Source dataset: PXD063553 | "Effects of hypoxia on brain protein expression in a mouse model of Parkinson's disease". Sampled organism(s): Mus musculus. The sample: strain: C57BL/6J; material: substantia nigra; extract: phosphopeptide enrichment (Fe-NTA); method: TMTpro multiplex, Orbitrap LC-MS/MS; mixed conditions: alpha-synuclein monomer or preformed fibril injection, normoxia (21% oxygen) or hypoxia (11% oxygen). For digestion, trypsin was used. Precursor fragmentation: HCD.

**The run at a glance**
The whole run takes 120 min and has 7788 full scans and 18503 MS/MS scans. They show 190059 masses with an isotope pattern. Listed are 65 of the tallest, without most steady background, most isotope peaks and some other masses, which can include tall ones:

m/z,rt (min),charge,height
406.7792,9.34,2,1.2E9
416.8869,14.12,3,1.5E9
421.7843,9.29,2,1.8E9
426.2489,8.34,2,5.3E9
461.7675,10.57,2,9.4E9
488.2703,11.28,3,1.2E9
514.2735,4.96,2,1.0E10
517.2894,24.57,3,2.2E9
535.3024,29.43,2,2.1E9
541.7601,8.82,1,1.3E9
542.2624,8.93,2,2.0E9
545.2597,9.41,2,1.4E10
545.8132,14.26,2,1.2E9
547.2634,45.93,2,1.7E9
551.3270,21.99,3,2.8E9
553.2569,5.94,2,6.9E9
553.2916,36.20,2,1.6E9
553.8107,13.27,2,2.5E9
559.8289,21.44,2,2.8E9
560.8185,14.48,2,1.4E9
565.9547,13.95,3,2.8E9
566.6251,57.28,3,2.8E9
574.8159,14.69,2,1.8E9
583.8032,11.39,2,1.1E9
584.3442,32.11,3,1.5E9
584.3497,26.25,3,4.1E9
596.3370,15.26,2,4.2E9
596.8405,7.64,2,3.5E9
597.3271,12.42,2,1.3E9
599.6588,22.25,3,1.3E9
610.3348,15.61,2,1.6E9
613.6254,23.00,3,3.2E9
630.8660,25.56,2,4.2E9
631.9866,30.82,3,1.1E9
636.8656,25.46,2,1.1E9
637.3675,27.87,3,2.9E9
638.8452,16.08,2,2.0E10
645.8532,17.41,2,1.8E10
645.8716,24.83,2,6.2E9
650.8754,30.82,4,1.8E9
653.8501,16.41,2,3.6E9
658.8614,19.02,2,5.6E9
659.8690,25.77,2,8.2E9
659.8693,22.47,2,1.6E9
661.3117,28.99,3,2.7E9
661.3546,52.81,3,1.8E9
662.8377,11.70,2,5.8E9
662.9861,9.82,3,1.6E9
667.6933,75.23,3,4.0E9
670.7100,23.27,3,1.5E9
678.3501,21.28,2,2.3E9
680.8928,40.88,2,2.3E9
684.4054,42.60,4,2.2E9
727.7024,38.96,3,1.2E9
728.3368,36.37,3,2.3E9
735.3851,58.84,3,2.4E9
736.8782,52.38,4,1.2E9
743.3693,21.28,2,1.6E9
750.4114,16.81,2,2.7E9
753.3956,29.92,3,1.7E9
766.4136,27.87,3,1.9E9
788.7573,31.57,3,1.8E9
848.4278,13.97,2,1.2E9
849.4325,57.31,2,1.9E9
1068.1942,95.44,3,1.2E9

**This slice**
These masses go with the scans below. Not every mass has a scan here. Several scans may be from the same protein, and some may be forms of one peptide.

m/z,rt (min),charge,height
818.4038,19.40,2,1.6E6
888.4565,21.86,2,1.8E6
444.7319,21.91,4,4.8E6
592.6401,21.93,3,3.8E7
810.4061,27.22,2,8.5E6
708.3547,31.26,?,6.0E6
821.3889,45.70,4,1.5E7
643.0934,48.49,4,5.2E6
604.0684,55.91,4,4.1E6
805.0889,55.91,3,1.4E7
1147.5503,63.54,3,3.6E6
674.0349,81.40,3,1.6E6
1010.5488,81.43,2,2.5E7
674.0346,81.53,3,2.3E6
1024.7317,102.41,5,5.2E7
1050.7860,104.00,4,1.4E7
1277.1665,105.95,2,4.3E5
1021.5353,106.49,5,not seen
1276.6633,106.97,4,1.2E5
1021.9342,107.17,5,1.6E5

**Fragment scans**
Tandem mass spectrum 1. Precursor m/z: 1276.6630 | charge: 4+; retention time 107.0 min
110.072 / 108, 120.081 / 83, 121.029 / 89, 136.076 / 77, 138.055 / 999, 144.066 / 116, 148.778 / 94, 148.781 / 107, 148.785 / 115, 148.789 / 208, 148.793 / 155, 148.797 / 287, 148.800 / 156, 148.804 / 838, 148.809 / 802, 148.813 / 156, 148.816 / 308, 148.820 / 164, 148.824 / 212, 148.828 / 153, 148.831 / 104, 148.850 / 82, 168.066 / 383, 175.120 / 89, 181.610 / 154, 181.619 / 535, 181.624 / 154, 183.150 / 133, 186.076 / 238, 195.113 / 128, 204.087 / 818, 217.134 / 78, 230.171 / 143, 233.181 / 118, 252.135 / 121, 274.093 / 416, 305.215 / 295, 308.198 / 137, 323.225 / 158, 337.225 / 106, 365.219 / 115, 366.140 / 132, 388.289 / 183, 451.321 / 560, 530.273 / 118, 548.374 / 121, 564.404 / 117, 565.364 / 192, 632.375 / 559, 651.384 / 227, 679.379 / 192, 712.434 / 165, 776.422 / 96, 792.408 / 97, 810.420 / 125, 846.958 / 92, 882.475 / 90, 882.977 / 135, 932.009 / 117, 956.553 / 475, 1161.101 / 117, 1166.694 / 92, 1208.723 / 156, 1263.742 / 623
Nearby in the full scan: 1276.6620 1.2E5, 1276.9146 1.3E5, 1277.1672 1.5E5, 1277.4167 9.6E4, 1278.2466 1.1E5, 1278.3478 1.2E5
Putative peptide: (tmtpro)-SQQQK(tmtpro)PEEEAVSSSQS(ph)PTATEIPGPLGSGLMPPLPFFNK(tmtpro)
Match probability: 0.45
Alternative assignments: (tmtpro)-SQQQK(tmtpro)PEEEAVSSS(ph)QSPTATEIPGPLGSGLMPPLPFFNK(tmtpro) - 0.15; (tmtpro)-SQQQK(tmtpro)PEEEAVSS(ph)SQSPTATEIPGPLGSGLMPPLPFFNK(tmtpro) - 0.15; (tmtpro)-SQQQK(tmtpro)PEEEAVS(ph)SSQSPTATEIPGPLGSGLMPPLPFFNK(tmtpro) - 0.10
Positional isomers that this scan does not fully resolve.
Assignments, taking the likeliest candidate:
110.072 / 108 [?], 120.081 / 83 [imm F], 121.029 / 89 [?], 136.076 / 77 [?], 138.055 / 999 [?], 144.066 / 116 [?], 148.778 / 94 [?], 148.781 / 107 [?], 148.785 / 115 [?], 148.789 / 208 [?], 148.793 / 155 [?], 148.797 / 287 [?], 148.800 / 156 [?], 148.804 / 838 [?], 148.809 / 802 [?], 148.813 / 156 [?], 148.816 / 308 [?], 148.820 / 164 [?], 148.824 / 212 [?], 148.828 / 153 [?], 148.831 / 104 [?], 148.850 / 82 [?], 168.066 / 383 [?], 175.120 / 89 [?], 181.610 / 154 [?], 181.619 / 535 [?], 181.624 / 154 [?], 183.150 / 133 [?], 186.076 / 238 [?], 195.113 / 128 [?], 204.087 / 818 [?], 217.134 / 78 [?], 230.171 / 143 [?], 233.181 / 118 [?], 252.135 / 121 [PGP internal], 274.093 / 416 [?], 305.215 / 295 [whole tag], 308.198 / 137 [PPL internal], 323.225 / 158 [?], 337.225 / 106 [?], 365.219 / 115 [IPGP internal], 366.140 / 132 [?], 388.289 / 183 [?], 451.321 / 560 [y1], 530.273 / 118 [?], 548.374 / 121 [?], 564.404 / 117 [?], 565.364 / 192 [y2], 632.375 / 559 [y8++], 651.384 / 227 [?], 679.379 / 192 [?], 712.434 / 165 [y3], 776.422 / 96 [b4], 792.408 / 97 [?], 810.420 / 125 [?], 846.958 / 92 [b9++], 882.475 / 90 [b10++], 882.977 / 135 [b10++ iso1], 932.009 / 117 [b11++], 956.553 / 475 [y5], 1161.101 / 117 [b16-H3PO4++], 1166.694 / 92 [y7], 1208.723 / 156 [b5], 1263.742 / 623 [y8]

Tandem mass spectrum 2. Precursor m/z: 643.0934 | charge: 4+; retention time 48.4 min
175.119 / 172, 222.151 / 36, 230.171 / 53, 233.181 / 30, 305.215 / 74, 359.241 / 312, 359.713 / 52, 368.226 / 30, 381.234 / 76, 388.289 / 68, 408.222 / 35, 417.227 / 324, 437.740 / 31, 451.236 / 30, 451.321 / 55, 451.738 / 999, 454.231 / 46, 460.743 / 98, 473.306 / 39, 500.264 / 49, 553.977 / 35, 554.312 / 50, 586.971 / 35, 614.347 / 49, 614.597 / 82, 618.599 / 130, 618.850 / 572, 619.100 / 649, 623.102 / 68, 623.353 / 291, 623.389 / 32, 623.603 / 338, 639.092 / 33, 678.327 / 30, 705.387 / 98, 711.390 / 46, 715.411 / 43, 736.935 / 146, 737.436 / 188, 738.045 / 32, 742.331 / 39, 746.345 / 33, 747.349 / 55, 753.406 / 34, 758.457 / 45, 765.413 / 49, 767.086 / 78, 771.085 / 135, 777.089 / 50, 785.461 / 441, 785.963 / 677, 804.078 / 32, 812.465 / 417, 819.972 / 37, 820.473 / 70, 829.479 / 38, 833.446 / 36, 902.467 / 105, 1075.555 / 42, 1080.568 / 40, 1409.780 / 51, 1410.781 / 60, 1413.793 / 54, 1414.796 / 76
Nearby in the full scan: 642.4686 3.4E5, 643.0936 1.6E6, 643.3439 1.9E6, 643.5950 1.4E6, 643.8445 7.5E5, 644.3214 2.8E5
Putative peptide: (tmtpro)-REQDS(ph)PPMK(tmtpro)PGALDAIR
Match probability: 0.99
Alternative assignments: none found
Assignments:
175.119 / 172 [y1], 222.151 / 36 [?], 230.171 / 53 [?], 233.181 / 30 [?], 305.215 / 74 [whole tag], 359.241 / 312 [y3], 359.713 / 52 [b3++], 368.226 / 30 [?], 381.234 / 76 [?], 388.289 / 68 [?], 408.222 / 35 [b4-H2O++], 417.227 / 324 [b4++], 437.740 / 31 [?], 451.236 / 30 [?], 451.321 / 55 [?], 451.738 / 999 [b5-H3PO4++], 454.231 / 46 [PGALD internal], 460.743 / 98 [?], 473.306 / 39 [?], 500.264 / 49 [b6-H3PO4++], 553.977 / 35 [?], 554.312 / 50 [?], 586.971 / 35 [?], 614.347 / 49 [?], 614.597 / 82 [?], 618.599 / 130 [prec-H3PO4++++], 618.850 / 572 [?], 619.100 / 649 [?], 623.102 / 68 [?], 623.353 / 291 [?], 623.389 / 32 [?], 623.603 / 338 [?], 639.092 / 33 [?], 678.327 / 30 [?], 705.387 / 98 [?], 711.390 / 46 [?], 715.411 / 43 [y7], 736.935 / 146 [y11++], 737.436 / 188 [y11++ iso1], 738.045 / 32 [?], 742.331 / 39 [?], 746.345 / 33 [?], 747.349 / 55 [?], 753.406 / 34 [?], 758.457 / 45 [PPMK(tmtpro) internal], 765.413 / 49 [?], 767.086 / 78 [?], 771.085 / 135 [?], 777.089 / 50 [?], 785.461 / 441 [y12++], 785.963 / 677 [y12++ iso1], 804.078 / 32 [?], 812.465 / 417 [y8], 819.972 / 37 [y13-H3PO4++], 820.473 / 70 [y13-H3PO4++ iso1], 829.479 / 38 [?], 833.446 / 36 [b4], 902.467 / 105 [b5-H3PO4], 1075.555 / 42 [?], 1080.568 / 40 [?], 1409.780 / 51 [?], 1410.781 / 60 [?], 1413.793 / 54 [?], 1414.796 / 76 [?]

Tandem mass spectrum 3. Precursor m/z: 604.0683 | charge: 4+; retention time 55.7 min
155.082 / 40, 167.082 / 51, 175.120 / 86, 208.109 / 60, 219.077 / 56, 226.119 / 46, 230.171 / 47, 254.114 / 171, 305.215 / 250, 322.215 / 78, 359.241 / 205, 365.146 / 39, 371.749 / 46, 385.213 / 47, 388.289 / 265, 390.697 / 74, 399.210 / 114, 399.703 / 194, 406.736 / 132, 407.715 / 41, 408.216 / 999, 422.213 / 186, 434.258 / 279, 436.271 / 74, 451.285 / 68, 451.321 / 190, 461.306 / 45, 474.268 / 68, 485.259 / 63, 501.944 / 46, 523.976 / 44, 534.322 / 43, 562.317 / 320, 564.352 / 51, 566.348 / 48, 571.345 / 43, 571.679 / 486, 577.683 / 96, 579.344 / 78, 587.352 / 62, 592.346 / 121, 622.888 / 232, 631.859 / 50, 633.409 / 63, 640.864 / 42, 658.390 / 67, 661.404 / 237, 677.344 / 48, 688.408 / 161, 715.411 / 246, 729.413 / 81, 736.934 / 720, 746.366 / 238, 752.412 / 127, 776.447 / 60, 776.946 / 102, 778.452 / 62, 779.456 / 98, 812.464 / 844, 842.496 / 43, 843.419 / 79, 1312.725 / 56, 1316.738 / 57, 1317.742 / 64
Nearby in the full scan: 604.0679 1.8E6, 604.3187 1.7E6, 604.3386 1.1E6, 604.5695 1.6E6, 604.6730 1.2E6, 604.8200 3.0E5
Relative to scan 2, this peptide measures about 156.10 Da lighter. The peaks in common include that scan's y1, y3, y7, y8 and y11++. Moved by the same mass: scan 2's b4 to 677.344 (b3 here).
Putative peptide: (tmtpro)-EQDS(ph)PPMK(tmtpro)PGALDAIR
Match probability: 0.99
Alternative assignments: none found
Assignments:
155.082 / 40 [PG internal], 167.082 / 51 [?], 175.120 / 86 [y1], 208.109 / 60 [?], 219.077 / 56 [?], 226.119 / 46 [PGA internal], 230.171 / 47 [?], 254.114 / 171 [?], 305.215 / 250 [whole tag], 322.215 / 78 [?], 359.241 / 205 [y3], 365.146 / 39 [?], 371.749 / 46 [?], 385.213 / 47 [?], 388.289 / 265 [?], 390.697 / 74 [?], 399.210 / 114 [?], 399.703 / 194 [?], 406.736 / 132 [y8++], 407.715 / 41 [?], 408.216 / 999 [?], 422.213 / 186 [?], 434.258 / 279 [b1], 436.271 / 74 [?], 451.285 / 68 [?], 451.321 / 190 [?], 461.306 / 45 [?], 474.268 / 68 [y4], 485.259 / 63 [?], 501.944 / 46 [?], 523.976 / 44 [y12+++], 534.322 / 43 [a2], 562.317 / 320 [b2], 564.352 / 51 [MK(tmtpro) internal], 566.348 / 48 [?], 571.345 / 43 [?], 571.679 / 486 [?], 577.683 / 96 [?], 579.344 / 78 [?], 587.352 / 62 [y5], 592.346 / 121 [?], 622.888 / 232 [y9++], 631.859 / 50 [?], 633.409 / 63 [?], 640.864 / 42 [?], 658.390 / 67 [y6], 661.404 / 237 [PMK(tmtpro) internal], 677.344 / 48 [b3], 688.408 / 161 [y10++], 715.411 / 246 [y7], 729.413 / 81 [?], 736.934 / 720 [y11++], 746.366 / 238 [b4-H3PO4], 752.412 / 127 [b8-H3PO4++], 776.447 / 60 [?], 776.946 / 102 [y12-NH3++], 778.452 / 62 [?], 779.456 / 98 [?], 812.464 / 844 [y8], 842.496 / 43 [?], 843.419 / 79 [b5-H3PO4], 1312.725 / 56 [?], 1316.738 / 57 [?], 1317.742 / 64 [?]

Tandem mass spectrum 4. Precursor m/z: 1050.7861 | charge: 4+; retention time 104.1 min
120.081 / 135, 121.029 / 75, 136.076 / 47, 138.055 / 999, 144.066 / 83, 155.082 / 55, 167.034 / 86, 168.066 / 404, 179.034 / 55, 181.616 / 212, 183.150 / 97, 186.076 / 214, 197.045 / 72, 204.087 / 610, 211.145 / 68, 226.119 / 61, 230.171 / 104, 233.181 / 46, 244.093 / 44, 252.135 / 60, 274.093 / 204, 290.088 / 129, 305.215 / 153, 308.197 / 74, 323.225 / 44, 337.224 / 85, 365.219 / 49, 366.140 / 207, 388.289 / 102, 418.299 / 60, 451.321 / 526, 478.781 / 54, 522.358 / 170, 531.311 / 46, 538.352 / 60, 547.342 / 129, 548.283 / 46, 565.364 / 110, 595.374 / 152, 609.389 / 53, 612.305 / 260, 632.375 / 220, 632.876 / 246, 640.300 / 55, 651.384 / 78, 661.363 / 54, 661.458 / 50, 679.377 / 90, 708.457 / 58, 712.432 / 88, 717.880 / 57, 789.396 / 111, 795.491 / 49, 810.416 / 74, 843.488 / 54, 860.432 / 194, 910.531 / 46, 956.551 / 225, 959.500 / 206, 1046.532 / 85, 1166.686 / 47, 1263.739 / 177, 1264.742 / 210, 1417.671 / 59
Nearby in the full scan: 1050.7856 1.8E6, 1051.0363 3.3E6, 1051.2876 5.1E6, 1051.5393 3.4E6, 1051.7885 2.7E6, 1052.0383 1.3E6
Putative peptide: (tmtpro)-PEEEAVSSSQS(ph)PTATEIPGPLGSGLMPPLPFFNK(tmtpro)
Match probability: 0.50
Alternative assignments: (tmtpro)-PEEEAVSS(ph)SQSPTATEIPGPLGSGLMPPLPFFNK(tmtpro) - 0.15; (tmtpro)-PEEEAVSSS(ph)QSPTATEIPGPLGSGLMPPLPFFNK(tmtpro) - 0.15
Positional isomers that this scan does not fully resolve.
Assignments, taking the likeliest candidate:
120.081 / 135 [imm F], 121.029 / 75 [?], 136.076 / 47 [?], 138.055 / 999 [?], 144.066 / 83 [?], 155.082 / 55 [?], 167.034 / 86 [?], 168.066 / 404 [?], 179.034 / 55 [?], 181.616 / 212 [?], 183.150 / 97 [?], 186.076 / 214 [?], 197.045 / 72 [?], 204.087 / 610 [?], 211.145 / 68 [?], 226.119 / 61 [?], 230.171 / 104 [?], 233.181 / 46 [?], 244.093 / 44 [?], 252.135 / 60 [PGP internal], 274.093 / 204 [?], 290.088 / 129 [?], 305.215 / 153 [whole tag], 308.197 / 74 [PPL internal], 323.225 / 44 [?], 337.224 / 85 [?], 365.219 / 49 [IPGP internal], 366.140 / 207 [?], 388.289 / 102 [?], 418.299 / 60 [?], 451.321 / 526 [y1], 478.781 / 54 [y5++], 522.358 / 170 [?], 531.311 / 46 [b2], 538.352 / 60 [?], 547.342 / 129 [?], 548.283 / 46 [?], 565.364 / 110 [y2], 595.374 / 152 [?], 609.389 / 53 [?], 612.305 / 260 [?], 632.375 / 220 [y8++], 632.876 / 246 [y8++ iso1], 640.300 / 55 [?], 651.384 / 78 [?], 661.363 / 54 [?], 661.458 / 50 [?], 679.377 / 90 [?], 708.457 / 58 [?], 712.432 / 88 [y3], 717.880 / 57 [?], 789.396 / 111 [b4], 795.491 / 49 [?], 810.416 / 74 [?], 843.488 / 54 [?], 860.432 / 194 [b5], 910.531 / 46 [?], 956.551 / 225 [y5], 959.500 / 206 [b6], 1046.532 / 85 [b7], 1166.686 / 47 [y7], 1263.739 / 177 [y8], 1264.742 / 210 [y8 iso1], 1417.671 / 59 [b11-H3PO4]

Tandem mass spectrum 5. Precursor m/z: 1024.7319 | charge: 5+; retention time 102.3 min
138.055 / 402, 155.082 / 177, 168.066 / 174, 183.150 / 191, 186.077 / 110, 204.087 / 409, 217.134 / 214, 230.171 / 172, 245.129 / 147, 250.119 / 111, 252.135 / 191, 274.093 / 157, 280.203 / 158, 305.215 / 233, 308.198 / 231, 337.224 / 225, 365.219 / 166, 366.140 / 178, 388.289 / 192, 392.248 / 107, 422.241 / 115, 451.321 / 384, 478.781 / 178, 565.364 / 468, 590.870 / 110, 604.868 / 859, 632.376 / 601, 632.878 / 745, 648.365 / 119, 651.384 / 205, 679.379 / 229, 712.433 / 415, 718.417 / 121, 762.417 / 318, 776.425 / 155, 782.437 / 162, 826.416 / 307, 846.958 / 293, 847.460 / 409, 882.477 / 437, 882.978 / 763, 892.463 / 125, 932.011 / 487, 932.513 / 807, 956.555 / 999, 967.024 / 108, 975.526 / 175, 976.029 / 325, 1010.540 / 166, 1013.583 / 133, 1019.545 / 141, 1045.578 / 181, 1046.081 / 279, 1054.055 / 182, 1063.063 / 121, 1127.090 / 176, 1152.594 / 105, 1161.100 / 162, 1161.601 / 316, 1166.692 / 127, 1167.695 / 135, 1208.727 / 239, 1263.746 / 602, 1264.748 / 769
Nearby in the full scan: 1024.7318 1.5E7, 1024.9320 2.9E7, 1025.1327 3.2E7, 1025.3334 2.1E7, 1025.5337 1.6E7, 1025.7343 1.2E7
Putative peptide: (tmtpro)-SQQQK(tmtpro)PEEEAVSSSQS(ph)PTATEIPGPLGSGLM(ox)PPLPFFNK(tmtpro)
Match probability: 0.55
Alternative assignments: (tmtpro)-SQQQK(tmtpro)PEEEAVSSS(ph)QSPTATEIPGPLGSGLM(ox)PPLPFFNK(tmtpro) - 0.15; (tmtpro)-SQQQK(tmtpro)PEEEAVSS(ph)SQSPTATEIPGPLGSGLM(ox)PPLPFFNK(tmtpro) - 0.10
Positional isomers that this scan does not fully resolve.
Assignments, taking the likeliest candidate:
138.055 / 402 [?], 155.082 / 177 [PG internal], 168.066 / 174 [?], 183.150 / 191 [?], 186.077 / 110 [?], 204.087 / 409 [?], 217.134 / 214 [PF-CO internal], 230.171 / 172 [?], 245.129 / 147 [PF internal], 250.119 / 111 [?], 252.135 / 191 [PGP internal], 274.093 / 157 [?], 280.203 / 158 [?], 305.215 / 233 [whole tag], 308.198 / 231 [PPL internal], 337.224 / 225 [?], 365.219 / 166 [IPGP internal], 366.140 / 178 [?], 388.289 / 192 [?], 392.248 / 107 [b1], 422.241 / 115 [PGPLG internal], 451.321 / 384 [y1], 478.781 / 178 [y5++], 565.364 / 468 [y2], 590.870 / 110 [?], 604.868 / 859 [b5++], 632.376 / 601 [y8++], 632.878 / 745 [y8++ iso1], 648.365 / 119 [b3], 651.384 / 205 [?], 679.379 / 229 [?], 712.433 / 415 [y3], 718.417 / 121 [?], 762.417 / 318 [?], 776.425 / 155 [b4], 782.437 / 162 [b8++], 826.416 / 307 [?], 846.958 / 293 [b9++], 847.460 / 409 [b9++ iso1], 882.477 / 437 [b10++], 882.978 / 763 [b10++ iso1], 892.463 / 125 [?], 932.011 / 487 [b11++], 932.513 / 807 [b11++ iso1], 956.555 / 999 [y5], 967.024 / 108 [?], 975.526 / 175 [b12++], 976.029 / 325 [b12++ iso1], 1010.540 / 166 [b13-NH3++], 1013.583 / 133 [?], 1019.545 / 141 [?], 1045.578 / 181 [?], 1046.081 / 279 [?], 1054.055 / 182 [b14-NH3++], 1063.063 / 121 [?], 1127.090 / 176 [?], 1152.594 / 105 [?], 1161.100 / 162 [b16-H3PO4++], 1161.601 / 316 [b16-H3PO4++ iso1], 1166.692 / 127 [y7], 1167.695 / 135 [y7 iso1], 1208.727 / 239 [b5], 1263.746 / 602 [y8], 1264.748 / 769 [y8 iso1]

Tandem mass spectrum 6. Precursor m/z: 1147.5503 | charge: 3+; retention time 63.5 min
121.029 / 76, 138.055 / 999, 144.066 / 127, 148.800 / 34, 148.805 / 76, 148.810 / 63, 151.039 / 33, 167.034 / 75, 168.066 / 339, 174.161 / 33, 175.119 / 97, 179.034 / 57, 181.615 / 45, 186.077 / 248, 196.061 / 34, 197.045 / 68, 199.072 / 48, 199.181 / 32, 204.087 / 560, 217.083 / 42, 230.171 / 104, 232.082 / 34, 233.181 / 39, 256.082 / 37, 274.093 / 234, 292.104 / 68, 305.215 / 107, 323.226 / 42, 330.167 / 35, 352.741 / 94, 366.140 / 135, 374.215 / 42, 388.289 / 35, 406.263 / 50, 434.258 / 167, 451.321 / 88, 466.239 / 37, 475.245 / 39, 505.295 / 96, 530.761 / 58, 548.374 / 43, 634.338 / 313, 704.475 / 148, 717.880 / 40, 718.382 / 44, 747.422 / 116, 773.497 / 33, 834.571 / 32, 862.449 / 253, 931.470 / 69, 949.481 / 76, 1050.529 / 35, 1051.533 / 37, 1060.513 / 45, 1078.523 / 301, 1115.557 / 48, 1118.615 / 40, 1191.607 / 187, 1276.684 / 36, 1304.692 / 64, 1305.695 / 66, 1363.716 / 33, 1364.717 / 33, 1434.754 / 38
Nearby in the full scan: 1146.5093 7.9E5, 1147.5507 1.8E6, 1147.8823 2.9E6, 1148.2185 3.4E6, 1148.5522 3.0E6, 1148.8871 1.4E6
Putative peptide: (tmtpro)-EAELDSELIIESC(cam)DASSASEES(ph)PK(tmtpro)R
Match probability: 0.95
Alternative assignments: none found
Assignments:
121.029 / 76 [?], 138.055 / 999 [?], 144.066 / 127 [?], 148.800 / 34 [?], 148.805 / 76 [?], 148.810 / 63 [?], 151.039 / 33 [?], 167.034 / 75 [?], 168.066 / 339 [?], 174.161 / 33 [?], 175.119 / 97 [y1], 179.034 / 57 [?], 181.615 / 45 [?], 186.077 / 248 [?], 196.061 / 34 [?], 197.045 / 68 [?], 199.072 / 48 [?], 199.181 / 32 [?], 204.087 / 560 [?], 217.083 / 42 [?], 230.171 / 104 [?], 232.082 / 34 [?], 233.181 / 39 [?], 256.082 / 37 [?], 274.093 / 234 [?], 292.104 / 68 [?], 305.215 / 107 [whole tag], 323.226 / 42 [?], 330.167 / 35 [SEL internal], 352.741 / 94 [y3++], 366.140 / 135 [?], 374.215 / 42 [?], 388.289 / 35 [?], 406.263 / 50 [a1], 434.258 / 167 [b1], 451.321 / 88 [?], 466.239 / 37 [?], 475.245 / 39 [?], 505.295 / 96 [b2], 530.761 / 58 [?], 548.374 / 43 [?], 634.338 / 313 [b3], 704.475 / 148 [y3], 717.880 / 40 [y11-H3PO4++], 718.382 / 44 [y11-H3PO4++ iso1], 747.422 / 116 [b4], 773.497 / 33 [y4-H3PO4], 834.571 / 32 [?], 862.449 / 253 [b5], 931.470 / 69 [b6-H2O], 949.481 / 76 [b6], 1050.529 / 35 [a7], 1051.533 / 37 [a7 iso1], 1060.513 / 45 [b7-H2O], 1078.523 / 301 [b7], 1115.557 / 48 [?], 1118.615 / 40 [y7-H3PO4], 1191.607 / 187 [b8], 1276.684 / 36 [y9-H3PO4], 1304.692 / 64 [b9], 1305.695 / 66 [b9 iso1], 1363.716 / 33 [y10-H3PO4], 1364.717 / 33 [y10-H3PO4 iso1], 1434.754 / 38 [y11-H3PO4]

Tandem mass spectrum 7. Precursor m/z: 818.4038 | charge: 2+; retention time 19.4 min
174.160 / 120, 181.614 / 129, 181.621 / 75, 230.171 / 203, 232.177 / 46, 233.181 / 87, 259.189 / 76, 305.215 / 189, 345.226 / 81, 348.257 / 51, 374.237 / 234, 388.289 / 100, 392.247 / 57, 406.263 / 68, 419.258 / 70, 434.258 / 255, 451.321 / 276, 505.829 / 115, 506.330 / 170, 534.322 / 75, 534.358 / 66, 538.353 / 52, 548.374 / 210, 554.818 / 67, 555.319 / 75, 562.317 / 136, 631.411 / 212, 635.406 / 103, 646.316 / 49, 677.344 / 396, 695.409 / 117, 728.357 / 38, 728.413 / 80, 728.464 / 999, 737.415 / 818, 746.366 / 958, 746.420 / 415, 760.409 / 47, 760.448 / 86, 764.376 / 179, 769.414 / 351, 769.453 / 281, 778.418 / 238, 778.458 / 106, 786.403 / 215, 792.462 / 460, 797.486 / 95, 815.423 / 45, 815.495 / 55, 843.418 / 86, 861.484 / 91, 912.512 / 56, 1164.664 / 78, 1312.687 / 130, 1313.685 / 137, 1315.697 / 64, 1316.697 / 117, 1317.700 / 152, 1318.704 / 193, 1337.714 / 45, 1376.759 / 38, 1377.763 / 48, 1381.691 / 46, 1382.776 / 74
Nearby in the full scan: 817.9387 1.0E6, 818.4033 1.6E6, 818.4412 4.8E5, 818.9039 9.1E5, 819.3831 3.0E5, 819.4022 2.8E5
Compared with scan 3, this peptide measures about 777.45 Da lighter. Recurring here: scan 3's b1, b2 and b3.
Putative peptide: (tmtpro)-EQDS(ph)PPM(ox)K(tmtpro)
Match probability: 0.99
Alternative assignments: none found
Assignments:
174.160 / 120 [?], 181.614 / 129 [?], 181.621 / 75 [?], 230.171 / 203 [?], 232.177 / 46 [?], 233.181 / 87 [?], 259.189 / 76 [?], 305.215 / 189 [whole tag], 345.226 / 81 [?], 348.257 / 51 [?], 374.237 / 234 [?], 388.289 / 100 [?], 392.247 / 57 [?], 406.263 / 68 [a1], 419.258 / 70 [?], 434.258 / 255 [b1], 451.321 / 276 [y1], 505.829 / 115 [?], 506.330 / 170 [?], 534.322 / 75 [a2], 534.358 / 66 [y2-CH4SO], 538.353 / 52 [?], 548.374 / 210 [?], 554.818 / 67 [?], 555.319 / 75 [?], 562.317 / 136 [b2], 631.411 / 212 [y3-CH4SO], 635.406 / 103 [?], 646.316 / 49 [?], 677.344 / 396 [b3], 695.409 / 117 [y3], 728.357 / 38 [?], 728.413 / 80 [?], 728.464 / 999 [y4-CH4SO], 737.415 / 818 [?], 746.366 / 958 [b4-H3PO4], 746.420 / 415 [?], 760.409 / 47 [?], 760.448 / 86 [?], 764.376 / 179 [?], 769.414 / 351 [prec-H3PO4++], 769.453 / 281 [?], 778.418 / 238 [?], 778.458 / 106 [?], 786.403 / 215 [prec-CH4SO++], 792.462 / 460 [y4], 797.486 / 95 [?], 815.423 / 45 [?], 815.495 / 55 [?], 843.418 / 86 [b5-H3PO4], 861.484 / 91 [y5-H3PO4], 912.512 / 56 [?], 1164.664 / 78 [?], 1312.687 / 130 [?], 1313.685 / 137 [?], 1315.697 / 64 [?], 1316.697 / 117 [?], 1317.700 / 152 [?], 1318.704 / 193 [?], 1337.714 / 45 [?], 1376.759 / 38 [?], 1377.763 / 48 [?], 1381.691 / 46 [?], 1382.776 / 74 [?]

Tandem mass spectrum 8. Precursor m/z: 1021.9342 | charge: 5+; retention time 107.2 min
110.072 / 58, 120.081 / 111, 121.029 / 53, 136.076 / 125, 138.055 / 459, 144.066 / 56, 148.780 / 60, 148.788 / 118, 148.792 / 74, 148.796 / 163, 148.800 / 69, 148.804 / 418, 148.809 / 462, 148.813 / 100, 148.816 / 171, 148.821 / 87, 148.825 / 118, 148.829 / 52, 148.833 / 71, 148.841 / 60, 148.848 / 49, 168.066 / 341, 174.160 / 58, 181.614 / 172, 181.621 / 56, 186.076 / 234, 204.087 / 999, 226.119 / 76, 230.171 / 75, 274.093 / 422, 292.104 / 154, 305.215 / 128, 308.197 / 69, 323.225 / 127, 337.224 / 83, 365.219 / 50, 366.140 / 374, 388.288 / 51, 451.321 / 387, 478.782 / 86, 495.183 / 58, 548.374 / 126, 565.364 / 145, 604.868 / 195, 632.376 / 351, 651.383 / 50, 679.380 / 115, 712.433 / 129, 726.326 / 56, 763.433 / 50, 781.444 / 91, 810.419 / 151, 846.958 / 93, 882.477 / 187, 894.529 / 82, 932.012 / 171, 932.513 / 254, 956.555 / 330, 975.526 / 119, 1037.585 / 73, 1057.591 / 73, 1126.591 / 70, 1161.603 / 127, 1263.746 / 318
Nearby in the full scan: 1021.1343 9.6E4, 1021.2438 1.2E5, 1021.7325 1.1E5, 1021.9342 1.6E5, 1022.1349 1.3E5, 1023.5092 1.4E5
Putative peptide: (tmtpro)-SQQQK(tmtpro)PEEEAVSSSQS(ph)PTATEIPGPLGSGLMPPLPFFNK(tmtpro) via the M+2 peak
Match probability: 0.55
Alternative assignments: (tmtpro)-SQQQK(tmtpro)PEEEAVSSSQSPTATEIPGPLGS(ph)GLMPPLPFFNK(tmtpro) via the M+2 peak - 0.10; (tmtpro)-SQQQK(tmtpro)PEEEAVSSSQSPTAT(ph)EIPGPLGSGLMPPLPFFNK(tmtpro) via the M+2 peak - 0.05; (tmtpro)-SQQQK(tmtpro)PEEEAVSSSQSPT(ph)ATEIPGPLGSGLMPPLPFFNK(tmtpro) via the M+2 peak - 0.05
Positional isomers that this scan does not fully resolve.
Assignments, taking the likeliest candidate:
110.072 / 58 [?], 120.081 / 111 [imm F], 121.029 / 53 [?], 136.076 / 125 [?], 138.055 / 459 [?], 144.066 / 56 [?], 148.780 / 60 [?], 148.788 / 118 [?], 148.792 / 74 [?], 148.796 / 163 [?], 148.800 / 69 [?], 148.804 / 418 [?], 148.809 / 462 [?], 148.813 / 100 [?], 148.816 / 171 [?], 148.821 / 87 [?], 148.825 / 118 [?], 148.829 / 52 [?], 148.833 / 71 [?], 148.841 / 60 [?], 148.848 / 49 [?], 168.066 / 341 [?], 174.160 / 58 [?], 181.614 / 172 [?], 181.621 / 56 [?], 186.076 / 234 [?], 204.087 / 999 [?], 226.119 / 76 [?], 230.171 / 75 [?], 274.093 / 422 [?], 292.104 / 154 [?], 305.215 / 128 [whole tag], 308.197 / 69 [PPL internal], 323.225 / 127 [?], 337.224 / 83 [?], 365.219 / 50 [IPGP internal], 366.140 / 374 [?], 388.288 / 51 [?], 451.321 / 387 [y1], 478.782 / 86 [y5++], 495.183 / 58 [?], 548.374 / 126 [?], 565.364 / 145 [y2], 604.868 / 195 [b5++], 632.376 / 351 [y8++], 651.383 / 50 [?], 679.380 / 115 [?], 712.433 / 129 [y3], 726.326 / 56 [?], 763.433 / 50 [?], 781.444 / 91 [?], 810.419 / 151 [?], 846.958 / 93 [b9++], 882.477 / 187 [b10++], 894.529 / 82 [?], 932.012 / 171 [b11++], 932.513 / 254 [b11++ iso1], 956.555 / 330 [y5], 975.526 / 119 [b12++], 1037.585 / 73 [?], 1057.591 / 73 [?], 1126.591 / 70 [b15++], 1161.603 / 127 [?], 1263.746 / 318 [y8]

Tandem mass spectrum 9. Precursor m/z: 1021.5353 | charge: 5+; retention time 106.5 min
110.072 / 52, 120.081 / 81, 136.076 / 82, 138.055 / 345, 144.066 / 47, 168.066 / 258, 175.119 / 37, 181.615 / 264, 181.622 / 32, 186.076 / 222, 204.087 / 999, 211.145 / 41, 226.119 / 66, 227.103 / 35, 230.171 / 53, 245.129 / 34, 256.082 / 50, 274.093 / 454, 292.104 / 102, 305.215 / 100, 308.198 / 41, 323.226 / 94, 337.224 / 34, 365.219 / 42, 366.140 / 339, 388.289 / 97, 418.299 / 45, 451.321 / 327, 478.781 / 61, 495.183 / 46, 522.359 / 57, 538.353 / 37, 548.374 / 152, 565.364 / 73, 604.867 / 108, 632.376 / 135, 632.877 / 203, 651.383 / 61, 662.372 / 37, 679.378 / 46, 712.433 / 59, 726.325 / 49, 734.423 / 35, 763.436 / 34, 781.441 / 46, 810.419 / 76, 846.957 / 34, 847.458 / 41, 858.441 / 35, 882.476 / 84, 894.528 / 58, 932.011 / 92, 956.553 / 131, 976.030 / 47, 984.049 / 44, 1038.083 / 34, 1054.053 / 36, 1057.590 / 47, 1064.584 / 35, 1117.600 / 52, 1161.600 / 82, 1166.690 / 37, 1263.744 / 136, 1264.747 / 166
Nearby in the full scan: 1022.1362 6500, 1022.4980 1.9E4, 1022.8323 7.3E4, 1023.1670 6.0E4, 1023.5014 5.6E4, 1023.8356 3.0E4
Putative peptide: (tmtpro)-SQQQK(tmtpro)PEEEAVSSSQS(ph)PTATEIPGPLGSGLMPPLPFFNK(tmtpro)
Match probability: 0.40
Alternative assignments: (tmtpro)-SQQQK(tmtpro)PEEEAVSSSQSPTATEIPGPLGS(ph)GLMPPLPFFNK(tmtpro) - 0.10; (tmtpro)-SQQQK(tmtpro)PEEEAVSS(ph)SQSPTATEIPGPLGSGLMPPLPFFNK(tmtpro) - 0.10; (tmtpro)-SQQQK(tmtpro)PEEEAVSSS(ph)QSPTATEIPGPLGSGLMPPLPFFNK(tmtpro) - 0.10
Positional isomers that this scan does not fully resolve.
Assignments, taking the likeliest candidate:
110.072 / 52 [?], 120.081 / 81 [imm F], 136.076 / 82 [?], 138.055 / 345 [?], 144.066 / 47 [?], 168.066 / 258 [?], 175.119 / 37 [?], 181.615 / 264 [?], 181.622 / 32 [?], 186.076 / 222 [?], 204.087 / 999 [?], 211.145 / 41 [?], 226.119 / 66 [?], 227.103 / 35 [?], 230.171 / 53 [?], 245.129 / 34 [?], 256.082 / 50 [?], 274.093 / 454 [?], 292.104 / 102 [?], 305.215 / 100 [whole tag], 308.198 / 41 [PPL internal], 323.226 / 94 [?], 337.224 / 34 [?], 365.219 / 42 [IPGP internal], 366.140 / 339 [?], 388.289 / 97 [?], 418.299 / 45 [?], 451.321 / 327 [y1], 478.781 / 61 [y5++], 495.183 / 46 [?], 522.359 / 57 [?], 538.353 / 37 [?], 548.374 / 152 [?], 565.364 / 73 [y2], 604.867 / 108 [b5++], 632.376 / 135 [y8++], 632.877 / 203 [y8++ iso1], 651.383 / 61 [?], 662.372 / 37 [?], 679.378 / 46 [?], 712.433 / 59 [y3], 726.325 / 49 [?], 734.423 / 35 [?], 763.436 / 34 [?], 781.441 / 46 [?], 810.419 / 76 [?], 846.957 / 34 [b9++], 847.458 / 41 [b9++ iso1], 858.441 / 35 [?], 882.476 / 84 [b10++], 894.528 / 58 [?], 932.011 / 92 [b11++], 956.553 / 131 [y5], 976.030 / 47 [?], 984.049 / 44 [?], 1038.083 / 34 [?], 1054.053 / 36 [b14-NH3++], 1057.590 / 47 [?], 1064.584 / 35 [?], 1117.600 / 52 [?], 1161.600 / 82 [?], 1166.690 / 37 [y7], 1263.744 / 136 [y8], 1264.747 / 166 [y8 iso1]

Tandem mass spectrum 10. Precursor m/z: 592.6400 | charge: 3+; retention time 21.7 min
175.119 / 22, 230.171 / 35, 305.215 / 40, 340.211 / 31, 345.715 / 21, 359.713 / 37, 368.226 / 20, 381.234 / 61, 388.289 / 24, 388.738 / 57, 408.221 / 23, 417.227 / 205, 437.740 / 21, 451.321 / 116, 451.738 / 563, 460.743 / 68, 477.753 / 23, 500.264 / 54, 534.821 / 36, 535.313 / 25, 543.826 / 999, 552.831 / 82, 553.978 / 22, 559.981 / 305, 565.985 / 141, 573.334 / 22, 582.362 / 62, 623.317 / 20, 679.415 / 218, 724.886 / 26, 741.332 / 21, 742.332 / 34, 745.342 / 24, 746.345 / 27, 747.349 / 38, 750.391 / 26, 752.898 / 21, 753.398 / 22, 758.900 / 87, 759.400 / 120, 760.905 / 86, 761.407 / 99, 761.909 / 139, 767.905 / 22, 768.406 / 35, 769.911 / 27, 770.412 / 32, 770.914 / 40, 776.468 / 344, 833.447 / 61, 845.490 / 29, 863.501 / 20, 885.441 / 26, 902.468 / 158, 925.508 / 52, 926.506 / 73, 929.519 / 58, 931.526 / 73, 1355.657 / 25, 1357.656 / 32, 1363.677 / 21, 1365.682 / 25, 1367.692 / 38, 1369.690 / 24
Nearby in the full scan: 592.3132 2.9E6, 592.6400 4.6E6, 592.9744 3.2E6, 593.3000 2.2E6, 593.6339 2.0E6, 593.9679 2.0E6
Relative to scan 2, this peptide measures about 793.45 Da lighter. Shared peaks include scan 2's b3++, b4 and b4++. Shifted by that mass, divided by the ion's charge: that scan's y11++ to 340.211 (y3++ here), y12++ to 388.738 (y4++ here).
Putative peptide: (tmtpro)-REQDS(ph)PPMK(tmtpro)
Match probability: 0.99
Alternative assignments: none found
Assignments:
175.119 / 22 [?], 230.171 / 35 [?], 305.215 / 40 [whole tag], 340.211 / 31 [y3++], 345.715 / 21 [?], 359.713 / 37 [b3++], 368.226 / 20 [?], 381.234 / 61 [?], 388.289 / 24 [?], 388.738 / 57 [y4++], 408.221 / 23 [b4-H2O++], 417.227 / 205 [b4++], 437.740 / 21 [?], 451.321 / 116 [y1], 451.738 / 563 [b5-H3PO4++], 460.743 / 68 [?], 477.753 / 23 [?], 500.264 / 54 [b6-H3PO4++], 534.821 / 36 [?], 535.313 / 25 [?], 543.826 / 999 [?], 552.831 / 82 [?], 553.978 / 22 [?], 559.981 / 305 [prec-H3PO4+++], 565.985 / 141 [?], 573.334 / 22 [b2-NH3], 582.362 / 62 [y2], 623.317 / 20 [?], 679.415 / 218 [y3], 724.886 / 26 [?], 741.332 / 21 [?], 742.332 / 34 [?], 745.342 / 24 [?], 746.345 / 27 [?], 747.349 / 38 [?], 750.391 / 26 [?], 752.898 / 21 [?], 753.398 / 22 [?], 758.900 / 87 [?], 759.400 / 120 [?], 760.905 / 86 [?], 761.407 / 99 [?], 761.909 / 139 [?], 767.905 / 22 [?], 768.406 / 35 [?], 769.911 / 27 [?], 770.412 / 32 [?], 770.914 / 40 [?], 776.468 / 344 [y4], 833.447 / 61 [b4], 845.490 / 29 [y5-H3PO4], 863.501 / 20 [?], 885.441 / 26 [?], 902.468 / 158 [b5-H3PO4], 925.508 / 52 [?], 926.506 / 73 [?], 929.519 / 58 [?], 931.526 / 73 [?], 1355.657 / 25 [?], 1357.656 / 32 [?], 1363.677 / 21 [?], 1365.682 / 25 [?], 1367.692 / 38 [?], 1369.690 / 24 [?]

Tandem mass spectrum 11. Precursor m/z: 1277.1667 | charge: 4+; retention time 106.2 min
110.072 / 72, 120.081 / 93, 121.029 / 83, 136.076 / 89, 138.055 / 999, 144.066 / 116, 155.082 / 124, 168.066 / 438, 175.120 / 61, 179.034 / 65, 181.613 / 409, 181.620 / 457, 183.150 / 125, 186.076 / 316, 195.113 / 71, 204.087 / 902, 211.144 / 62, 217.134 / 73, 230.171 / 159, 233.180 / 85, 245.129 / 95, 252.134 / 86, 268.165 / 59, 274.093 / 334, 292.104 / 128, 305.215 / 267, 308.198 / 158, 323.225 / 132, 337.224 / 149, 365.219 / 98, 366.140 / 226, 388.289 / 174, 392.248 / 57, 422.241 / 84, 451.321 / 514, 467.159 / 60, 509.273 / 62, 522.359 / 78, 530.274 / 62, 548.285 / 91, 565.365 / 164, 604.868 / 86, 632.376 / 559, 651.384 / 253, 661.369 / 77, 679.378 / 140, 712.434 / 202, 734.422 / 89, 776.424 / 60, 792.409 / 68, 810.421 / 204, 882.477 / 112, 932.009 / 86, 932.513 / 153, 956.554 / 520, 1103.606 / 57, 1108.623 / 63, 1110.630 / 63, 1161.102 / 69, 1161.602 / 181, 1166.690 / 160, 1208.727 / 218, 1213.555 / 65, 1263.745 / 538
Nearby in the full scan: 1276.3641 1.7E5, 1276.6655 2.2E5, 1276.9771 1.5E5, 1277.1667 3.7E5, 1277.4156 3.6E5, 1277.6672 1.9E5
Putative peptide: (tmtpro)-SQQQK(tmtpro)PEEEAVSSSQS(ph)PTATEIPGPLGSGLMPPLPFFNK(tmtpro) via the M+2 peak
Match probability: 0.40
Alternative assignments: (tmtpro)-SQQQK(tmtpro)PEEEAVSSS(ph)QSPTATEIPGPLGSGLMPPLPFFNK(tmtpro) via the M+2 peak - 0.15; (tmtpro)-SQQQK(tmtpro)PEEEAVSS(ph)SQSPTATEIPGPLGSGLMPPLPFFNK(tmtpro) via the M+2 peak - 0.15; (tmtpro)-SQQQK(tmtpro)PEEEAVS(ph)SSQSPTATEIPGPLGSGLMPPLPFFNK(tmtpro) via the M+2 peak - 0.10
Positional isomers that this scan does not fully resolve.
Assignments, taking the likeliest candidate:
110.072 / 72 [?], 120.081 / 93 [imm F], 121.029 / 83 [?], 136.076 / 89 [?], 138.055 / 999 [?], 144.066 / 116 [?], 155.082 / 124 [?], 168.066 / 438 [?], 175.120 / 61 [?], 179.034 / 65 [?], 181.613 / 409 [?], 181.620 / 457 [?], 183.150 / 125 [?], 186.076 / 316 [?], 195.113 / 71 [?], 204.087 / 902 [?], 211.144 / 62 [?], 217.134 / 73 [?], 230.171 / 159 [?], 233.180 / 85 [?], 245.129 / 95 [?], 252.134 / 86 [PGP internal], 268.165 / 59 [IPG internal], 274.093 / 334 [?], 292.104 / 128 [?], 305.215 / 267 [whole tag], 308.198 / 158 [PPL internal], 323.225 / 132 [?], 337.224 / 149 [?], 365.219 / 98 [IPGP internal], 366.140 / 226 [?], 388.289 / 174 [?], 392.248 / 57 [b1], 422.241 / 84 [PGPLG internal], 451.321 / 514 [y1], 467.159 / 60 [?], 509.273 / 62 [PGPLGS internal], 522.359 / 78 [?], 530.274 / 62 [?], 548.285 / 91 [?], 565.365 / 164 [y2], 604.868 / 86 [b5++], 632.376 / 559 [y8++], 651.384 / 253 [?], 661.369 / 77 [?], 679.378 / 140 [?], 712.434 / 202 [y3], 734.422 / 89 [?], 776.424 / 60 [b4], 792.409 / 68 [?], 810.421 / 204 [?], 882.477 / 112 [b10++], 932.009 / 86 [b11++], 932.513 / 153 [b11++ iso1], 956.554 / 520 [y5], 1103.606 / 57 [?], 1108.623 / 63 [?], 1110.630 / 63 [?], 1161.102 / 69 [b16-H3PO4++], 1161.602 / 181 [b16-H3PO4++ iso1], 1166.690 / 160 [y7], 1208.727 / 218 [b5], 1213.555 / 65 [?], 1263.745 / 538 [y8]

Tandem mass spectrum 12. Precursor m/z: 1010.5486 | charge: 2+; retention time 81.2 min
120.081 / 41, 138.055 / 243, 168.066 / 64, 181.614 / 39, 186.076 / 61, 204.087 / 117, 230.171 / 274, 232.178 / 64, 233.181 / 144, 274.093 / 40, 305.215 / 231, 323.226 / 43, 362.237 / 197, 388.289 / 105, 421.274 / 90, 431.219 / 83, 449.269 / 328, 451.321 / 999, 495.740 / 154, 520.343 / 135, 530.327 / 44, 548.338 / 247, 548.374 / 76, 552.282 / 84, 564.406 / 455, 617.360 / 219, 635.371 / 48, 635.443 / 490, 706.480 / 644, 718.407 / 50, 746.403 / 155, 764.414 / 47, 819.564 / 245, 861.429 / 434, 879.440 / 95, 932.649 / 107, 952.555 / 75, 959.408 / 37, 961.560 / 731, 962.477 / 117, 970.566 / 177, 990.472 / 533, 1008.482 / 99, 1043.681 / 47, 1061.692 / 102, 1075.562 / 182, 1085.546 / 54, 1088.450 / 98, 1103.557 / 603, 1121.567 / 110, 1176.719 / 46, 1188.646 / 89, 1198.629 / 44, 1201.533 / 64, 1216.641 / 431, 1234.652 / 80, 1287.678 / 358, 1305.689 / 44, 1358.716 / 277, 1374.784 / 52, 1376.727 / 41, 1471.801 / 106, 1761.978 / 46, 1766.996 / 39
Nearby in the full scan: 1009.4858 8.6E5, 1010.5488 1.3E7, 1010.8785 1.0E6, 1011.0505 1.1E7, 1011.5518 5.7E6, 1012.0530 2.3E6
Putative peptide: (tmtpro)-GSVS(ph)EDELIAAIK(tmtpro)
Match probability: 0.99
Alternative assignments: none found
Assignments:
120.081 / 41 [?], 138.055 / 243 [?], 168.066 / 64 [?], 181.614 / 39 [?], 186.076 / 61 [?], 204.087 / 117 [?], 230.171 / 274 [?], 232.178 / 64 [?], 233.181 / 144 [?], 274.093 / 40 [?], 305.215 / 231 [whole tag], 323.226 / 43 [?], 362.237 / 197 [b1], 388.289 / 105 [?], 421.274 / 90 [a2], 431.219 / 83 [?], 449.269 / 328 [b2], 451.321 / 999 [y1], 495.740 / 154 [?], 520.343 / 135 [a3], 530.327 / 44 [b3-H2O], 548.338 / 247 [b3], 548.374 / 76 [?], 552.282 / 84 [?], 564.406 / 455 [y2], 617.360 / 219 [b4-H3PO4], 635.371 / 48 [?], 635.443 / 490 [y3], 706.480 / 644 [y4], 718.407 / 50 [?], 746.403 / 155 [b5-H3PO4], 764.414 / 47 [?], 819.564 / 245 [y5], 861.429 / 434 [b6-H3PO4], 879.440 / 95 [?], 932.649 / 107 [y6], 952.555 / 75 [?], 959.408 / 37 [b6], 961.560 / 731 [prec-H3PO4++], 962.477 / 117 [?], 970.566 / 177 [?], 990.472 / 533 [b7-H3PO4], 1008.482 / 99 [?], 1043.681 / 47 [y7-H2O], 1061.692 / 102 [y7], 1075.562 / 182 [?], 1085.546 / 54 [?], 1088.450 / 98 [b7], 1103.557 / 603 [b8-H3PO4], 1121.567 / 110 [?], 1176.719 / 46 [y8], 1188.646 / 89 [?], 1198.629 / 44 [?], 1201.533 / 64 [b8], 1216.641 / 431 [b9-H3PO4], 1234.652 / 80 [?], 1287.678 / 358 [b10-H3PO4], 1305.689 / 44 [?], 1358.716 / 277 [b11-H3PO4], 1374.784 / 52 [y10-H3PO4], 1376.727 / 41 [?], 1471.801 / 106 [b12-H3PO4], 1761.978 / 46 [?], 1766.996 / 39 [?]

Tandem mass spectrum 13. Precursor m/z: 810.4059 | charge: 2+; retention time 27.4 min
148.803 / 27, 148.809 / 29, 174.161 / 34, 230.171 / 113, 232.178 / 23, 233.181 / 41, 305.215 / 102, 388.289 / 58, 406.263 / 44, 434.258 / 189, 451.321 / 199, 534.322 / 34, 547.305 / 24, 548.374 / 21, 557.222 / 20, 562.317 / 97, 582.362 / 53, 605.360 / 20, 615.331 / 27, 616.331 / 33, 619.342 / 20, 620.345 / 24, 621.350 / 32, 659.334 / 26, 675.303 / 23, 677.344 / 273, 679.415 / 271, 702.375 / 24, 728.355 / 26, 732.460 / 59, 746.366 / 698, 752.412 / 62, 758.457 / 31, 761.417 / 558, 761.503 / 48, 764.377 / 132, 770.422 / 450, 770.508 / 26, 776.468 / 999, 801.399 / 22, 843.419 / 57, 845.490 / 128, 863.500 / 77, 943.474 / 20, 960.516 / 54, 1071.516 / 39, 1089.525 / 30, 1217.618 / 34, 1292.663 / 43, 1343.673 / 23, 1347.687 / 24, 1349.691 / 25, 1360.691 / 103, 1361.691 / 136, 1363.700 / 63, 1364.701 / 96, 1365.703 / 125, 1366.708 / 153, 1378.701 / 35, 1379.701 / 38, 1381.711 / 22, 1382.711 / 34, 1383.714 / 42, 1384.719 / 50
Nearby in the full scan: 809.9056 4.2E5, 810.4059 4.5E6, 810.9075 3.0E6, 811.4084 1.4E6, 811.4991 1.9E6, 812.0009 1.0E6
Compared with scan 7, the neutral mass is about 16.00 Da lighter. Recurring here: scan 7's b1, b2, b3 and y1. Shifted by that mass: scan 7's y3 to 679.415, y4 to 776.468.
Putative peptide: (tmtpro)-EQDS(ph)PPMK(tmtpro)
Match probability: 0.99
Alternative assignments: none found
Assignments:
148.803 / 27 [?], 148.809 / 29 [?], 174.161 / 34 [?], 230.171 / 113 [?], 232.178 / 23 [?], 233.181 / 41 [?], 305.215 / 102 [whole tag], 388.289 / 58 [?], 406.263 / 44 [a1], 434.258 / 189 [b1], 451.321 / 199 [y1], 534.322 / 34 [a2], 547.305 / 24 [?], 548.374 / 21 [?], 557.222 / 20 [?], 562.317 / 97 [b2], 582.362 / 53 [y2], 605.360 / 20 [?], 615.331 / 27 [?], 616.331 / 33 [?], 619.342 / 20 [?], 620.345 / 24 [?], 621.350 / 32 [?], 659.334 / 26 [b3-H2O], 675.303 / 23 [?], 677.344 / 273 [b3], 679.415 / 271 [y3], 702.375 / 24 [?], 728.355 / 26 [?], 732.460 / 59 [?], 746.366 / 698 [b4-H3PO4], 752.412 / 62 [?], 758.457 / 31 [y4-H2O], 761.417 / 558 [prec-H3PO4++], 761.503 / 48 [?], 764.377 / 132 [?], 770.422 / 450 [?], 770.508 / 26 [?], 776.468 / 999 [y4], 801.399 / 22 [prec-H2O++], 843.419 / 57 [b5-H3PO4], 845.490 / 128 [y5-H3PO4], 863.500 / 77 [?], 943.474 / 20 [y5], 960.516 / 54 [y6-H3PO4], 1071.516 / 39 [b7-H3PO4], 1089.525 / 30 [?], 1217.618 / 34 [?], 1292.663 / 43 [?], 1343.673 / 23 [?], 1347.687 / 24 [?], 1349.691 / 25 [?], 1360.691 / 103 [?], 1361.691 / 136 [?], 1363.700 / 63 [?], 1364.701 / 96 [?], 1365.703 / 125 [?], 1366.708 / 153 [?], 1378.701 / 35 [?], 1379.701 / 38 [?], 1381.711 / 22 [?], 1382.711 / 34 [?], 1383.714 / 42 [?], 1384.719 / 50 [?]

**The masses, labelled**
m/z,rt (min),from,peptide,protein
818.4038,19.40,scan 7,(tmtpro)-EQDS(ph)PPM(ox)K(tmtpro),Rtn1
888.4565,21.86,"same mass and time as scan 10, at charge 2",(tmtpro)-REQDS(ph)PPMK(tmtpro),Rtn1
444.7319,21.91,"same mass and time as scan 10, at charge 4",(tmtpro)-REQDS(ph)PPMK(tmtpro),Rtn1
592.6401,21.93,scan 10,(tmtpro)-REQDS(ph)PPMK(tmtpro),Rtn1
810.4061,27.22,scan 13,(tmtpro)-EQDS(ph)PPMK(tmtpro),Rtn1
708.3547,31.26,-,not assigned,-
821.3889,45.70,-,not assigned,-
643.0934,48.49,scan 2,(tmtpro)-REQDS(ph)PPMK(tmtpro)PGALDAIR,Rtn1
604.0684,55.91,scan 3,(tmtpro)-EQDS(ph)PPMK(tmtpro)PGALDAIR,Rtn1
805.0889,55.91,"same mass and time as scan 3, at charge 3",(tmtpro)-EQDS(ph)PPMK(tmtpro)PGALDAIR,Rtn1
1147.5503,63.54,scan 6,(tmtpro)-EAELDSELIIESC(cam)DASSASEES(ph)PK(tmtpro)R,Rtn1
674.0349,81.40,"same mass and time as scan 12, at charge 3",(tmtpro)-GSVS(ph)EDELIAAIK(tmtpro),Rtn1
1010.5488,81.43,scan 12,(tmtpro)-GSVS(ph)EDELIAAIK(tmtpro),Rtn1
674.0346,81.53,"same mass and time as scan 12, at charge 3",(tmtpro)-GSVS(ph)EDELIAAIK(tmtpro),Rtn1
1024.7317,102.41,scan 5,(tmtpro)-SQQQK(tmtpro)PEEEAVSSSQS(ph)PTATEIPGPLGSGLM(ox)PPLPFFNK(tmtpro) (uncertain),"Rtn1, if the peptide is right"
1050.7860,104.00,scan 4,(tmtpro)-PEEEAVSSSQS(ph)PTATEIPGPLGSGLMPPLPFFNK(tmtpro) (uncertain),"Rtn1, if the peptide is right"
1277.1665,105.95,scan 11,(tmtpro)-SQQQK(tmtpro)PEEEAVSSSQS(ph)PTATEIPGPLGSGLMPPLPFFNK(tmtpro) via the M+2 peak (site uncertain),Rtn1
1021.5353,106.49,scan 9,(tmtpro)-SQQQK(tmtpro)PEEEAVSSSQS(ph)PTATEIPGPLGSGLMPPLPFFNK(tmtpro) (only a guess),"Rtn1, if the peptide is right"
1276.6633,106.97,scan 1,(tmtpro)-SQQQK(tmtpro)PEEEAVSSSQS(ph)PTATEIPGPLGSGLMPPLPFFNK(tmtpro) (site uncertain),Rtn1
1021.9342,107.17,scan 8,(tmtpro)-SQQQK(tmtpro)PEEEAVSSSQS(ph)PTATEIPGPLGSGLMPPLPFFNK(tmtpro) via the M+2 peak (site uncertain),Rtn1

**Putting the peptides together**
- Scans 1, 2, 3, 6, 7, 8, 10, 11, 12 and 13: 7 peptides of Reticulon-1 (Rtn1, Q8K0T0). These scans cover residues 349-361, 459-499 and 552-590 of its 780 residues. Scans 4, 5 and 9 may belong here too.